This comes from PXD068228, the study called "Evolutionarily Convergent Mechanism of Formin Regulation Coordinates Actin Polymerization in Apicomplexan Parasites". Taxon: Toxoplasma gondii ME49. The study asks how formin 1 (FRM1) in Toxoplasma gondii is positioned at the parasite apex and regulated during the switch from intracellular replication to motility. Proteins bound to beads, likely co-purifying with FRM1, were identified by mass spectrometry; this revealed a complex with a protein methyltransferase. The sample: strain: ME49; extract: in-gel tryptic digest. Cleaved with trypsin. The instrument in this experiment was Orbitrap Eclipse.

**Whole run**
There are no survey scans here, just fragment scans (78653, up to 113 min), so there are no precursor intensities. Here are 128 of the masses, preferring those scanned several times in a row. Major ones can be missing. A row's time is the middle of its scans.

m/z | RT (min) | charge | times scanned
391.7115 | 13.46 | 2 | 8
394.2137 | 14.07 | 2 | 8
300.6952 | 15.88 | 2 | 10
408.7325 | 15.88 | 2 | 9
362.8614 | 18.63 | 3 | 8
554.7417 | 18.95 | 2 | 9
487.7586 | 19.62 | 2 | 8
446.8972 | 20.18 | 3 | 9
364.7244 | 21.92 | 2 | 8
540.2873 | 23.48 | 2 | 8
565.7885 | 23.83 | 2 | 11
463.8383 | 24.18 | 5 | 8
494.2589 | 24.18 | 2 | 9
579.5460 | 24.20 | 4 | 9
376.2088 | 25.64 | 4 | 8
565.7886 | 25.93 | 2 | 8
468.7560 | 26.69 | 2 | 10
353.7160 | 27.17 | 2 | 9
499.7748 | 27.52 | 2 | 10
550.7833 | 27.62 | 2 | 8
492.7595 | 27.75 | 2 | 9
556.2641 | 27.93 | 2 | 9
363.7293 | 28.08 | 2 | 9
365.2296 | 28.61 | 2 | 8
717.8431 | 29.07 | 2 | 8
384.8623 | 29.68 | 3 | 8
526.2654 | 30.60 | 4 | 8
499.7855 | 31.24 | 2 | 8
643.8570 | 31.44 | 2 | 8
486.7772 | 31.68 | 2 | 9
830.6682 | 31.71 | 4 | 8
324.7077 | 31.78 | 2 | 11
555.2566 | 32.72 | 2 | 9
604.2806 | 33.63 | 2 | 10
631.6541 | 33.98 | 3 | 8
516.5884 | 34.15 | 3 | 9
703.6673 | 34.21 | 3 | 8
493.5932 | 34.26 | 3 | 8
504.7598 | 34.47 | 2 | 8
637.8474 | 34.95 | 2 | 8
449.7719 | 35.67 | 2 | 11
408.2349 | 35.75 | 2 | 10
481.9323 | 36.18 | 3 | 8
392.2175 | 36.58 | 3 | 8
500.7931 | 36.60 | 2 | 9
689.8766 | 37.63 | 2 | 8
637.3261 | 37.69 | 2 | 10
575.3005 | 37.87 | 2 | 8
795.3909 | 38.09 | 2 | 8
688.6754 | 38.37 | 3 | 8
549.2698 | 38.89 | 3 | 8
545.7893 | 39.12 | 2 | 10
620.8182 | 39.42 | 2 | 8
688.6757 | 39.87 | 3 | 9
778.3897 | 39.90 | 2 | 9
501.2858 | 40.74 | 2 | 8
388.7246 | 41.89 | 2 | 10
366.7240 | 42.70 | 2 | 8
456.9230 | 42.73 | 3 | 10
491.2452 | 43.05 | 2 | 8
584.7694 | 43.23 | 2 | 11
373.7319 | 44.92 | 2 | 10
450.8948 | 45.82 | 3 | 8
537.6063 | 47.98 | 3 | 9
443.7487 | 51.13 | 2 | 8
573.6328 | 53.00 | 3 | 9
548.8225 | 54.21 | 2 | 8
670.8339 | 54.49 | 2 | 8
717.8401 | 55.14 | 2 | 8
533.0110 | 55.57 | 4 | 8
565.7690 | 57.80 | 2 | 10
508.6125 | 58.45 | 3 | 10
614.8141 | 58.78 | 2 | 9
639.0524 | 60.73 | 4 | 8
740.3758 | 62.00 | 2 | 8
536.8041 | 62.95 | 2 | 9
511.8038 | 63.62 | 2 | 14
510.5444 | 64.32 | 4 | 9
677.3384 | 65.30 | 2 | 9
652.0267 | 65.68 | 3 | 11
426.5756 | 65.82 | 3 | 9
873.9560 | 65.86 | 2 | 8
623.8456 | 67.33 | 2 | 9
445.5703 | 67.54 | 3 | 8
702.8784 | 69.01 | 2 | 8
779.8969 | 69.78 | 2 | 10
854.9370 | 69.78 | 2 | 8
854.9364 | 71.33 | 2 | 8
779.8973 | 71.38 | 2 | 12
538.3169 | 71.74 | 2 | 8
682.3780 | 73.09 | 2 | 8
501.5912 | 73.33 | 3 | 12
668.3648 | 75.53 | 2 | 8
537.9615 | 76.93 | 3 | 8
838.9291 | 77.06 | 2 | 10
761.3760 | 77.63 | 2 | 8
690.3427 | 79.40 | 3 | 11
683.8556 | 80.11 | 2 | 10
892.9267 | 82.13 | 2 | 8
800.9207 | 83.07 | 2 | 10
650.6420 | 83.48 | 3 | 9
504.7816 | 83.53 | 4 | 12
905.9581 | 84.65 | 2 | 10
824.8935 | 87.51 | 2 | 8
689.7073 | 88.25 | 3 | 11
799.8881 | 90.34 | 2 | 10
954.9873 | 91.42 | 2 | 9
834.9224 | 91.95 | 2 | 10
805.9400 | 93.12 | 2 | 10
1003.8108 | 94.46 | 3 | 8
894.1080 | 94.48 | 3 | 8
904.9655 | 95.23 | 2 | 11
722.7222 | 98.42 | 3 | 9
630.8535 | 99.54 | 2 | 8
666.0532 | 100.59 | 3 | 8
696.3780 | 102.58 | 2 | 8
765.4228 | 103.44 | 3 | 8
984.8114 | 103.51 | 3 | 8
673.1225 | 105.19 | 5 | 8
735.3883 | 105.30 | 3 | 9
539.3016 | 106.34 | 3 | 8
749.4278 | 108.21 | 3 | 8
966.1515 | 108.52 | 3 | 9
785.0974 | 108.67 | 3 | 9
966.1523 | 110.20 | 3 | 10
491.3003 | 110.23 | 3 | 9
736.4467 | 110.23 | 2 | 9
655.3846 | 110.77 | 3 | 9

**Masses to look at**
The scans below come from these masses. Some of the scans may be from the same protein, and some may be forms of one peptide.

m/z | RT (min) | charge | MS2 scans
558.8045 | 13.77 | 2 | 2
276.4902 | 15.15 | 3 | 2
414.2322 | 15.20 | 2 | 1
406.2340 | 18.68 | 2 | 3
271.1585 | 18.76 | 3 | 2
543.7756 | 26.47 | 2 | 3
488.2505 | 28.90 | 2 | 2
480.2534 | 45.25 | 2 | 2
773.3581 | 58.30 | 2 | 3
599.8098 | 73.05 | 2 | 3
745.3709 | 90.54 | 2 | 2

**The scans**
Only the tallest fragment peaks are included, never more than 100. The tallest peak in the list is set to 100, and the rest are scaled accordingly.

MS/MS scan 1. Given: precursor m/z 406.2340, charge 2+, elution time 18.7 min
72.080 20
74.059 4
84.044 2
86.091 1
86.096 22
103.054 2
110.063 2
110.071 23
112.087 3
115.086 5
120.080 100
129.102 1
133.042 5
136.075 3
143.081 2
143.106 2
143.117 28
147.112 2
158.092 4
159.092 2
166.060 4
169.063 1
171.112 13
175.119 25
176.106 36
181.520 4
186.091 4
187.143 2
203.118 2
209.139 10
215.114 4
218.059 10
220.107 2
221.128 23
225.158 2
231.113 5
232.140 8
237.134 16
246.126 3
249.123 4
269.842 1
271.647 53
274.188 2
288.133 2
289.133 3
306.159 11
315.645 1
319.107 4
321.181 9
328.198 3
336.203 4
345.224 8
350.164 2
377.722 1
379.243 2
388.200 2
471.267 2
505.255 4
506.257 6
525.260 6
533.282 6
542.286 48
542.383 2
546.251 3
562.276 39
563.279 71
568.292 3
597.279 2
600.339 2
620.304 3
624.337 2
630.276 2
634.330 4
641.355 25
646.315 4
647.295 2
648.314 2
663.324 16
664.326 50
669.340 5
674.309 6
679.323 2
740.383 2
Call: GLVHVMR
How sure: 0.98
Protein: Rhoptry neck protein RON3 (RON3, S8EX30)
Matched peaks:
ion	m/z
y4(2+)	271.647
y4	542.286
a2	143.117
y1	175.119
y5	641.355
immonium H	110.071
immonium L/I	86.096
immonium V	72.080
b2	171.112
y2	306.159
y5(2+)	321.181
y4-NH3	525.260
y1-NH3	158.092
int(VHV)	336.203
immonium R-NH3	112.087
y2-NH3	289.133
y3-NH3	388.200
y6(2+)	377.722
Likely also present: FTGC[Carbamidomethyl]IGR, 2+, precursor 405.70. Ions: y2 232.140, b2 249.123, y3 345.224, y4 505.255, y5 562.276, y6 663.324

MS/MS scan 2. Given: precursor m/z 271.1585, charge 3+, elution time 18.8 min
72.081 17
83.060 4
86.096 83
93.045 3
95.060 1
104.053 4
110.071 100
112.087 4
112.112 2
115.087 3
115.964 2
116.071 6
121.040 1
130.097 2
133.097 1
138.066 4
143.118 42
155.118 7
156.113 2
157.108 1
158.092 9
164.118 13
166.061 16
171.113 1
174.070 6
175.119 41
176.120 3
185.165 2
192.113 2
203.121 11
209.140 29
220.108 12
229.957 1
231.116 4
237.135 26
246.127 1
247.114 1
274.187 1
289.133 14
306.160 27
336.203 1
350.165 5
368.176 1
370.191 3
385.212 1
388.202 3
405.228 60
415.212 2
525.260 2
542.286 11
The same neutral mass as scan 1, at another charge and at about the same time. Recurring here: that scan's b2, y1, y2 and y4.
Call: GLVHVMR
How sure: 0.99
Protein: Rhoptry neck protein RON3 (RON3, S8EX30)
Matched peaks:
ion	m/z
immonium H	110.071
immonium L/I	86.096
y3	405.228
a2	143.118
y1	175.119
int(VH-CO)	209.140
y2	306.160
int(VH)	237.135
immonium V	72.081
y2-NH3	289.133
int(VM-CO)	203.121
y4	542.286
y1-NH3	158.092
int(VM)	231.116
immonium M	104.053
immonium R-NH3	112.087
y3-NH3	388.202
y1 iso1	176.120
y4-NH3	525.260
b2	171.113
int(VHV)	336.203
y1-H2O	157.108
int(HVM)	368.176

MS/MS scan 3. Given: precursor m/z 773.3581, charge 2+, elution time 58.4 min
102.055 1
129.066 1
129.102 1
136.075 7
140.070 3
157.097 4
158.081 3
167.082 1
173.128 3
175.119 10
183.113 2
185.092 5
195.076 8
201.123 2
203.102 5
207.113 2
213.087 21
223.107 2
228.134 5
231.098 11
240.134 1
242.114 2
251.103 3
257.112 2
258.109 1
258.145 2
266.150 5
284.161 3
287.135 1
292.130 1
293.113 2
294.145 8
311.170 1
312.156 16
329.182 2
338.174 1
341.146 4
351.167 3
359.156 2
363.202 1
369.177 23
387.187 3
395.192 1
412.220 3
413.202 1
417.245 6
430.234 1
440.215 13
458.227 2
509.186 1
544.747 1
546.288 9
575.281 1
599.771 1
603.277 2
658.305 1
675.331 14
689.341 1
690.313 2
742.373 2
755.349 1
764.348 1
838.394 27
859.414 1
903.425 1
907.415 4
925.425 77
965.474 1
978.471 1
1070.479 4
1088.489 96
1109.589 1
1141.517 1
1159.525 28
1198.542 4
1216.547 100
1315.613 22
Call: ETVGAYSYEELER
How sure: 0.99
Protein: Rhoptry neck protein RON3 (RON3, S8EX30)
Matched peaks:
ion	m/z
y10	1216.547
y8	1088.489
y7	925.425
y9	1159.525
y6	838.394
b4-H2O	369.177
y11	1315.613
b2-H2O	213.087
b3-H2O	312.156
y5	675.331
b5-H2O	440.215
b2	231.098
y1	175.119
y4	546.288
immonium Y	136.075
y3	417.245
a2	203.102
int(VGA)	228.134
y8-H2O	1070.479
int(VG)	157.097
y10-H2O	1198.542
y7-H2O	907.415
int(TV-CO)	173.128
b4	387.187
int(YS)	251.103
int(TVG)	258.145
int(TV)	201.123
b6-H2O	603.277
b5	458.227
int(YS-CO)	223.107
int(YE)	293.113
b7-H2O	690.313
int(TV-H2O)	183.113
int(TVGA)	329.182
a1	102.055
int(GAY)	292.130
int(TVG-H2O)	240.134
y10-H2O(2+)	599.771
int(GA)	129.066
y8(2+)	544.747
y11(2+)	658.305
y2-NH3	287.135
p-H2O(2+)	764.348
int(VG-CO)	129.102
int(SYEE)	509.186
y9-H2O	1141.517

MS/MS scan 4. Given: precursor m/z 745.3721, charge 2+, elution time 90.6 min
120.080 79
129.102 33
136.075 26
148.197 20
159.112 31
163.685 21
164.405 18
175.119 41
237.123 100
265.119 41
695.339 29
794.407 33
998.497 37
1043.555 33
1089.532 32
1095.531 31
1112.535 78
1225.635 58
Call: TYLNGFVEYLDR
How sure: 0.99
Protein: Rhoptry neck protein RON3 (RON3, S8EX30)
Matched peaks:
ion	m/z
a2	237.123
immonium F	120.080
y9	1112.535
y10	1225.635
b2	265.119
y1	175.119
y8	998.497
y6	794.407
y5	695.339
immonium Y	136.075

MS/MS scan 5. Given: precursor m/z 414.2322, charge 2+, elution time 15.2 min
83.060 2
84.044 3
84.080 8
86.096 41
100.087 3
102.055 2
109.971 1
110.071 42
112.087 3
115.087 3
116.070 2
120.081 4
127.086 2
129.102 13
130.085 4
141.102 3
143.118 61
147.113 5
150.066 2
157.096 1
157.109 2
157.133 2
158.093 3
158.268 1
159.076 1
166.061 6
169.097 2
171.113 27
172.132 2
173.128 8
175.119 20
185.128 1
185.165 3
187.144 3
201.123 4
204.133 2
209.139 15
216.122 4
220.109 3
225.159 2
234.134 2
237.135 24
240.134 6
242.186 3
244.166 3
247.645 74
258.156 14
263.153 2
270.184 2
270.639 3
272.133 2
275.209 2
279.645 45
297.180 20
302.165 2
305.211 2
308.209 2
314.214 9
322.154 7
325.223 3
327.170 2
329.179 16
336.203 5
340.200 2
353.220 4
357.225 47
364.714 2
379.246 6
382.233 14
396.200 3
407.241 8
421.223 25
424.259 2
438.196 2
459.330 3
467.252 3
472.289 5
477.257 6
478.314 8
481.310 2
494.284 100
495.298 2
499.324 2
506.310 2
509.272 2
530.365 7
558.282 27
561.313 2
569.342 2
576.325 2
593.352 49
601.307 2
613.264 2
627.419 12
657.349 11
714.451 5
Against scan 2, this peptide measures about 16.00 Da heavier. Shared peaks include scan 2's b2 and y1. Shifted by that mass: scan 2's y2 to 322.154, y3 to 421.223, y4 to 558.282.
Call: GLVHVM[Oxidation]R
How sure: 0.99
Protein: Rhoptry neck protein RON3 (RON3, S8EX30)
Matched peaks:
ion	m/z
y4-CH4SO	494.284
y4-CH4SO(2+)	247.645
a2	143.118
y5-CH4SO	593.352
y3-CH4SO	357.225
y4(2+)	279.645
immonium H	110.071
immonium L/I	86.096
y4	558.282
b2	171.113
y3	421.223
y1	175.119
y5-CH4SO(2+)	297.180
y5(2+)	329.179
p-CH4SO(2+)	382.233
y2-CH4SO	258.156
y5	657.349
a5	478.314
b4	407.241
y2	322.154
a4	379.246
int(VHV)	336.203
immonium R-NH3	112.087
y1-NH3	158.093
a3	242.186
b5	506.310
b3	270.184
y1-H2O	157.109

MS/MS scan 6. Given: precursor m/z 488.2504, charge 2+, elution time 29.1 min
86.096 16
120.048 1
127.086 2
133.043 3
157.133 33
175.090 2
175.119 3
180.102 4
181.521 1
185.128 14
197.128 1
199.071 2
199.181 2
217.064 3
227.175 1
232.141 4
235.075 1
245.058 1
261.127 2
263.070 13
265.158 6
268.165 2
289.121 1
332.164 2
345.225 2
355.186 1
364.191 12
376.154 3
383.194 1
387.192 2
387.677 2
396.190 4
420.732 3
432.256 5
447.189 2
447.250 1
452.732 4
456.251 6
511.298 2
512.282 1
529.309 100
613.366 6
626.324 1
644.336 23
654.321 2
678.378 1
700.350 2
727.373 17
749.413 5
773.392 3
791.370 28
Call: ALM[Oxidation]DPSLGR
How sure: 0.99
Protein: Rhoptry neck protein RON3 (RON3, S8EX30)
Matched peaks:
ion	m/z
y5	529.309
a2	157.133
y7	791.370
y6	644.336
y7-CH4SO	727.373
immonium L/I	86.096
b2	185.128
int(M[Oxidation]D)	263.070
y7-CH4SO(2+)	364.191
p-CH4SO(2+)	456.251
y5(2+)	265.158
y4	432.256
y7(2+)	396.190
y8(2+)	452.732
y2	232.141
y8-CH4SO(2+)	420.732
int(LM[Oxidation]D)	376.154
y1	175.119
b3	332.164
y3	345.225
int(LM[Oxidation])	261.127
y5-H2O	511.298
y7-NH3(2+)	387.677
b4	447.189
b3-CH4SO	268.165
y5-NH3	512.282
y6-H2O	626.324
int(M[Oxidation]D-CO)	235.075
b4-CH4SO	383.194

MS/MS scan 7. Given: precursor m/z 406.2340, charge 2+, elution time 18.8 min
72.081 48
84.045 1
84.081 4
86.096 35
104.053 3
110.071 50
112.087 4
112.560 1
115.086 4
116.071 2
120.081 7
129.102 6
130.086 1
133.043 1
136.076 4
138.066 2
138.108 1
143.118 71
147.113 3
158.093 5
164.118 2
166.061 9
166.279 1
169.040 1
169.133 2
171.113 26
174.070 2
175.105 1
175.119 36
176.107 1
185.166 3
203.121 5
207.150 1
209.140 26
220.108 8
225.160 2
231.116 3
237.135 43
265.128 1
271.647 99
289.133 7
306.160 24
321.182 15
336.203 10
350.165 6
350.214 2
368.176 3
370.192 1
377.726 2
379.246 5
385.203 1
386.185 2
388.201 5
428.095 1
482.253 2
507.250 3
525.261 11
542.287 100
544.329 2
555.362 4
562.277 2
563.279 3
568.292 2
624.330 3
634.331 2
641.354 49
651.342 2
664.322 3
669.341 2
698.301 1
Same precursor as scan 1 and at about the same time. Recurring here: scan 1's b2, y1, y2, y4, y4(2+), y5, y5(2+) and y6(2+).
Call: GLVHVMR
How sure: 0.99
Protein: Rhoptry neck protein RON3 (RON3, S8EX30)
Matched peaks:
ion	m/z
y4	542.287
y4(2+)	271.647
a2	143.118
immonium H	110.071
y5	641.354
immonium V	72.081
int(VH)	237.135
y1	175.119
immonium L/I	86.096
b2	171.113
int(VH-CO)	209.140
y2	306.160
y5(2+)	321.182
y4-NH3	525.261
int(VHV)	336.203
y2-NH3	289.133
y3-NH3	388.201
y1-NH3	158.093
int(VM-CO)	203.121
immonium R-NH3	112.087
int(VM)	231.116
immonium M	104.053
y5-NH3	624.330
int(HVM)	368.176
y6(2+)	377.726

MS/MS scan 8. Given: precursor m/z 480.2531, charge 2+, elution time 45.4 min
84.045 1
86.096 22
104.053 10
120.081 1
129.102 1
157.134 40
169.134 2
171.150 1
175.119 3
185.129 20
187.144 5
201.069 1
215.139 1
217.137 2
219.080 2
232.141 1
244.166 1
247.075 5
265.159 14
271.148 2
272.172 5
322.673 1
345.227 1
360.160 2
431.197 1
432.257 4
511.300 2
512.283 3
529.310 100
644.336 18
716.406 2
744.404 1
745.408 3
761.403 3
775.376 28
Relative to scan 6, the neutral mass is about 15.99 Da lighter. Shared peaks include scan 6's b2, y1, y2, y3, y4, y5, y5(2+) and y6. Moved by the same mass: scan 6's b4 to 431.197, y7 to 775.376.
Call: ALMDPSLGR
How sure: 0.99
Protein: Rhoptry neck protein RON3 (RON3, S8EX30)
Matched peaks:
ion	m/z
y5	529.310
a2	157.134
y7	775.376
immonium L/I	86.096
b2	185.129
y6	644.336
y5(2+)	265.159
immonium M	104.053
int(MD)	247.075
y4	432.257
y5-NH3	512.283
y1	175.119
y5-H2O	511.300
int(MD-CO)	219.080
int(LMD)	360.160
y2	232.141
y3	345.227
y6(2+)	322.673
b4	431.197

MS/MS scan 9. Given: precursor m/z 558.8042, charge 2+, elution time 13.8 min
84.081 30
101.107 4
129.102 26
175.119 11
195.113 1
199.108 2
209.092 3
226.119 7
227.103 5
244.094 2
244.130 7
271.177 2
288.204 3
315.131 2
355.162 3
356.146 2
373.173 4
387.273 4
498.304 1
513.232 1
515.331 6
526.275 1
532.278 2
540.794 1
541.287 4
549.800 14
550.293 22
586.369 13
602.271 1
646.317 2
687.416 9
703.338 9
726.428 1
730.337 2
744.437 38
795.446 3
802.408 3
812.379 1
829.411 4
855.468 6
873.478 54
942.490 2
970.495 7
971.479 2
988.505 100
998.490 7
Call: KDEGTAQVIR
How sure: 0.99
Protein: Rhoptry neck protein RON3 (RON3, S8EX30)
Matched peaks:
ion	m/z
y9	988.505
y8	873.478
y7	744.437
immonium K-NH3	84.081
p-NH3(2+)	550.293
p-H2O(2+)	549.800
y5	586.369
y1	175.119
y6	687.416
b2	244.130
b2-H2O	226.119
y9-H2O	970.495
y8-H2O	855.468
y4	515.331
b2-NH3	227.103
a1	101.107
b8	829.411
b3	373.173
y3	387.273
y2	288.204
b3-H2O	355.162
b9	942.490
y9-NH3	971.479
y2-NH3	271.177
b3-NH3	356.146
b7	730.337
y7-H2O	726.428
b5-H2O	513.232
b8-NH3	812.379
y4-NH3	498.304

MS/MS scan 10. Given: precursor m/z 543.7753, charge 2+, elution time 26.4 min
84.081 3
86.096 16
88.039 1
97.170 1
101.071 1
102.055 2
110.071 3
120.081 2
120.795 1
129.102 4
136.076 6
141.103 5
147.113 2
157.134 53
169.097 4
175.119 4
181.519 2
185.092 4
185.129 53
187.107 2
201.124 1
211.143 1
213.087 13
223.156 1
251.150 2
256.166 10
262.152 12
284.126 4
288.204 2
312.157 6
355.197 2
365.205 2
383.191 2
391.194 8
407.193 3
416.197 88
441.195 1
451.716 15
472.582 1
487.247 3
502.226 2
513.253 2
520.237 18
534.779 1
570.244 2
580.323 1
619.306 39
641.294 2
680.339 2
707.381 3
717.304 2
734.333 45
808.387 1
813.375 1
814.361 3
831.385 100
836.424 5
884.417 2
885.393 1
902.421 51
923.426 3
Call: AIAPDVEESR
How sure: 0.99
Protein: Rhoptry neck protein RON3 (RON3, S8EX30)
Matched peaks:
ion	m/z
y7	831.385
y7(2+)	416.197
a2	157.134
b2	185.129
y8	902.421
y6	734.333
y5	619.306
y4	520.237
immonium L/I	86.096
y8(2+)	451.716
int(PD)	213.087
y2	262.152
b3	256.166
y3	391.194
int(PDV)	312.157
int(AP-CO)	141.103
y1	175.119
int(AP)	169.097
int(PD-CO)	185.092
int(APD)	284.126
y7-H2O(2+)	407.193
y7-NH3	814.361
int(PDVEE)	570.244
y8-H2O	884.417
y4-H2O	502.226
int(APDV)	383.191
y6-NH3	717.304
immonium E	102.055
y7-H2O	813.375
immonium D	88.039
y8-NH3	885.393

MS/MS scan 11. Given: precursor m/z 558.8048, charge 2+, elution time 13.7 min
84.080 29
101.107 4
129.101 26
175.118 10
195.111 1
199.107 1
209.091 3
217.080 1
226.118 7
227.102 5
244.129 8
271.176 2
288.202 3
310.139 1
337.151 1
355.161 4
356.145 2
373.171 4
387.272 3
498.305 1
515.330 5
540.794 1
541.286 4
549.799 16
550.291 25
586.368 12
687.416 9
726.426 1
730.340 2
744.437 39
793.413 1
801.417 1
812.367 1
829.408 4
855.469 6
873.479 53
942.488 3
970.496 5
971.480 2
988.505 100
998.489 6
The same precursor as scan 9 and at about the same time. The peaks in common include scan 9's y2, y3, y4, y5, y6, y7, y8 and y9.
Call: KDEGTAQVIR
How sure: 0.99
Protein: Rhoptry neck protein RON3 (RON3, S8EX30)
Matched peaks:
ion	m/z
y9	988.505
y8	873.479
y7	744.437
immonium K-NH3	84.080
p-NH3(2+)	550.291
p-H2O(2+)	549.799
y5	586.368
y1	175.118
y6	687.416
b2	244.129
b2-H2O	226.118
y8-H2O	855.469
y9-H2O	970.496
y4	515.330
b2-NH3	227.102
b3	373.171
b8	829.408
b3-H2O	355.161
a1	101.107
y3	387.272
b9	942.488
y2	288.202
y9-NH3	971.480
b7	730.340
y2-NH3	271.176
b3-NH3	356.145
y7-H2O	726.426
y4-NH3	498.305

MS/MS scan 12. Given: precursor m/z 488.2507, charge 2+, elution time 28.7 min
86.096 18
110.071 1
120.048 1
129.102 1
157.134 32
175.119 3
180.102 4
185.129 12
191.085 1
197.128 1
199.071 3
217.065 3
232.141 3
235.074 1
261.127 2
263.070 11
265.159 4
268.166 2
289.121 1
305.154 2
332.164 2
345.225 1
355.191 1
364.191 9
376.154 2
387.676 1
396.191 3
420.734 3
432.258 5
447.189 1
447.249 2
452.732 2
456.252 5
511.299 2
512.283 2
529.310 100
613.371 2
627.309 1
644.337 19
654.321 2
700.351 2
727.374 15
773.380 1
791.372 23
Same precursor as scan 6 and at about the same time. The peaks in common include scan 6's y3, y4, y5, y5(2+), y6, y7, y7(2+) and y8(2+).
Call: ALM[Oxidation]DPSLGR
How sure: 0.99
Protein: Rhoptry neck protein RON3 (RON3, S8EX30)
Matched peaks:
ion	m/z
y5	529.310
a2	157.134
y7	791.372
y6	644.337
immonium L/I	86.096
y7-CH4SO	727.374
b2	185.129
int(M[Oxidation]D)	263.070
y7-CH4SO(2+)	364.191
y4	432.258
p-CH4SO(2+)	456.252
y5(2+)	265.159
y7(2+)	396.191
y1	175.119
y2	232.141
y8-CH4SO(2+)	420.734
int(LM[Oxidation]D)	376.154
b3	332.164
y5-H2O	511.299
y5-NH3	512.283
y8(2+)	452.732
int(LM[Oxidation])	261.127
b3-CH4SO	268.166
y3	345.225
b4	447.189
y6-NH3	627.309
y7-NH3(2+)	387.676
int(M[Oxidation]D-CO)	235.074

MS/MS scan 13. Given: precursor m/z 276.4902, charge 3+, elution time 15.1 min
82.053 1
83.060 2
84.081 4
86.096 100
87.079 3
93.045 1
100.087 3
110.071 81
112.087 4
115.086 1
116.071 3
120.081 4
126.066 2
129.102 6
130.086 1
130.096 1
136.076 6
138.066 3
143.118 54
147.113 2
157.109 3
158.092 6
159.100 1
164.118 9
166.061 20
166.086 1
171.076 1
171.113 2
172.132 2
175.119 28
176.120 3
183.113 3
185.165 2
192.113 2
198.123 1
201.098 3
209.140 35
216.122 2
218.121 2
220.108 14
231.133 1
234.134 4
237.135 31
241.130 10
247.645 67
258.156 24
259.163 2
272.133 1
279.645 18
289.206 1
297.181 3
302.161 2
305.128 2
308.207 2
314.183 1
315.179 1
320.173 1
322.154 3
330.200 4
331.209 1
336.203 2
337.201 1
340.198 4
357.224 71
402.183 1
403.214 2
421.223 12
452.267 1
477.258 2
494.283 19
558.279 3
Same neutral mass as scan 5, in a different charge state and at about the same time. Recurring here: that scan's b2, y1, y2, y3, y4 and y4(2+).
Call: GLVHVM[Oxidation]R
How sure: 0.99
Protein: Rhoptry neck protein RON3 (RON3, S8EX30)
Matched peaks:
ion	m/z
immonium L/I	86.096
immonium H	110.071
y3-CH4SO	357.224
y4-CH4SO(2+)	247.645
a2	143.118
int(VH-CO)	209.140
int(VH)	237.135
y1	175.119
y2-CH4SO	258.156
y4-CH4SO	494.283
y4(2+)	279.645
y3	421.223
y1-NH3	158.092
immonium R-NH3	112.087
y2	322.154
y1-H2O	157.109
y1 iso1	176.120
y4	558.279
int(VHV)	336.203
b2	171.113
y2-NH3	305.128
y3-H2O	403.214

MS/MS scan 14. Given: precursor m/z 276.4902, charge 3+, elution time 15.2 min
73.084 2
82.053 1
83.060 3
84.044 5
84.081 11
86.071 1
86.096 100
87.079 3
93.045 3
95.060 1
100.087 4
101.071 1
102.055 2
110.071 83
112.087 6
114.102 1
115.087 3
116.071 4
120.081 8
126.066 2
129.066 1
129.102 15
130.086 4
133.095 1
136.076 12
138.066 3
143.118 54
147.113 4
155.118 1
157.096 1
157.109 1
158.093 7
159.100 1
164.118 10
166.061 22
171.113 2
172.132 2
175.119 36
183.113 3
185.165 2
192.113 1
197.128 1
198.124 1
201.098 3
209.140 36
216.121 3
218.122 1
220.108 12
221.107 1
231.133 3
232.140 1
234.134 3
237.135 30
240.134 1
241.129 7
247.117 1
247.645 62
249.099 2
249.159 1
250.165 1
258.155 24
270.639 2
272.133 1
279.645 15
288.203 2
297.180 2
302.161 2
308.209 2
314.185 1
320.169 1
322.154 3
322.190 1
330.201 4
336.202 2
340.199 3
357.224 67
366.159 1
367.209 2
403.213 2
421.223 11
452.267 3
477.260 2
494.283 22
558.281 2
Same precursor as scan 13 and at about the same time. Recurring here: that scan's b2, y1, y2, y3, y4 and y4(2+).
Call: GLVHVM[Oxidation]R
How sure: 0.99
Protein: Rhoptry neck protein RON3 (RON3, S8EX30)
Matched peaks:
ion	m/z
immonium L/I	86.096
immonium H	110.071
y3-CH4SO	357.224
y4-CH4SO(2+)	247.645
a2	143.118
y1	175.119
int(VH-CO)	209.140
int(VH)	237.135
y2-CH4SO	258.155
y4-CH4SO	494.283
y4(2+)	279.645
y3	421.223
y1-NH3	158.093
immonium R-NH3	112.087
y2	322.154
y4	558.281
int(VHV)	336.202
y3-H2O	403.213
b2	171.113
y1-H2O	157.109

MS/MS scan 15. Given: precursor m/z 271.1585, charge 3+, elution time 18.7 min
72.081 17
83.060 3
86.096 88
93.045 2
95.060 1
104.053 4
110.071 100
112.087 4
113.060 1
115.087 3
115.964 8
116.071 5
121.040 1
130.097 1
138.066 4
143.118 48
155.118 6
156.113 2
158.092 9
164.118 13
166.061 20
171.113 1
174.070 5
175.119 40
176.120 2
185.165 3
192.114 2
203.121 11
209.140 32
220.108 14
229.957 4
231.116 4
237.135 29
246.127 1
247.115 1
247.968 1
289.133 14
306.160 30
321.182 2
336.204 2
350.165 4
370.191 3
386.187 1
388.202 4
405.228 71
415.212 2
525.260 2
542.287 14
The same precursor as scan 2 and at about the same time. Shared peaks include scan 2's b2, y1, y2, y3 and y4.
Call: GLVHVMR
How sure: 0.99
Protein: Rhoptry neck protein RON3 (RON3, S8EX30)
Matched peaks:
ion	m/z
immonium H	110.071
immonium L/I	86.096
y3	405.228
a2	143.118
y1	175.119
int(VH-CO)	209.140
y2	306.160
int(VH)	237.135
immonium V	72.081
y2-NH3	289.133
y4	542.287
int(VM-CO)	203.121
y1-NH3	158.092
int(VM)	231.116
y3-NH3	388.202
immonium M	104.053
immonium R-NH3	112.087
y1 iso1	176.120
y4-NH3	525.260
y5(2+)	321.182
int(VHV)	336.204
b2	171.113

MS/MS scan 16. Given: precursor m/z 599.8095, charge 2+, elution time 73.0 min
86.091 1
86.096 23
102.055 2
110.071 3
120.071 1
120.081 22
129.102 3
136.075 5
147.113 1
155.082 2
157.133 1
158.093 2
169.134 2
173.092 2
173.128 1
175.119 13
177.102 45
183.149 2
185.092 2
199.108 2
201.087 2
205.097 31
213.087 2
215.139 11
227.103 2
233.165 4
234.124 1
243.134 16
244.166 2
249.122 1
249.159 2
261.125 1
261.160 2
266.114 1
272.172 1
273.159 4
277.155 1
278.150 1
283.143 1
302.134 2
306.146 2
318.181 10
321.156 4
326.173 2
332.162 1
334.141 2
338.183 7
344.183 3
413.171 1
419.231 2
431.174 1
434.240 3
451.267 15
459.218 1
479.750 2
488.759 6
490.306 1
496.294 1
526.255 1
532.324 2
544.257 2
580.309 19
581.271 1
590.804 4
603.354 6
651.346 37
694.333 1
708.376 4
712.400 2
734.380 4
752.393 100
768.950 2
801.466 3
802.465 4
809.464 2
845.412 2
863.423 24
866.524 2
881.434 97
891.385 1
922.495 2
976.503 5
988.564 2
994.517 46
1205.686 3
Call: GFLETAELYR
How sure: 0.99
Protein: Rhoptry neck protein RON3 (RON3, S8EX30)
Matched peaks:
ion	m/z
y6	752.393
y7	881.434
y8	994.517
a2	177.102
y5	651.346
b2	205.097
y7-H2O	863.423
immonium L/I	86.096
immonium F	120.081
y4	580.309
int(LE)	243.134
y3	451.267
y1	175.119
int(LE-CO)	215.139
b3	318.181
y2	338.183
y8-H2O(2+)	488.759
immonium Y	136.075
y8-H2O	976.503
int(FL-CO)	233.165
y6-H2O	734.380
p-H2O(2+)	590.804
y2-NH3	321.156
y3-NH3	434.240
int(LET)	344.183
int(FL)	261.160
immonium E	102.055
y1-NH3	158.093
int(ETA)	302.134
y5(2+)	326.173
int(LY-CO)	249.159
int(AE)	201.087
int(TA)	173.092
int(TA-H2O)	155.082
int(ETAE)	431.174
int(LY)	277.155

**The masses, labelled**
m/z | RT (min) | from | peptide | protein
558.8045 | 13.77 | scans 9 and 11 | KDEGTAQVIR | RON3
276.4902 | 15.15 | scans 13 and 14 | GLVHVM[Oxidation]R | RON3
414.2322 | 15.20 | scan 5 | GLVHVM[Oxidation]R | RON3
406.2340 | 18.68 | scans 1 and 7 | GLVHVMR | RON3
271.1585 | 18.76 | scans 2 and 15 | GLVHVMR | RON3
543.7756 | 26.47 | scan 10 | AIAPDVEESR | RON3
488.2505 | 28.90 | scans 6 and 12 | ALM[Oxidation]DPSLGR | RON3
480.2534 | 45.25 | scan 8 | ALMDPSLGR | RON3
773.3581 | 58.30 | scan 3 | ETVGAYSYEELER | RON3
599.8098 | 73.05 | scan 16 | GFLETAELYR | RON3
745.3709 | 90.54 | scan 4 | TYLNGFVEYLDR | RON3

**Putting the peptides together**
- Scans 1, 2, 3, 4, 5, 6, 7, 8, 9, 10, 11, 12, 13, 14, 15 and 16: 7 peptides of Rhoptry neck protein RON3 (RON3, S8EX30). These scans cover residues 1013-1019, 1067-1076, 1084-1095, 1111-1133, 1151-1159 and 1165-1174 of its 1958 residues.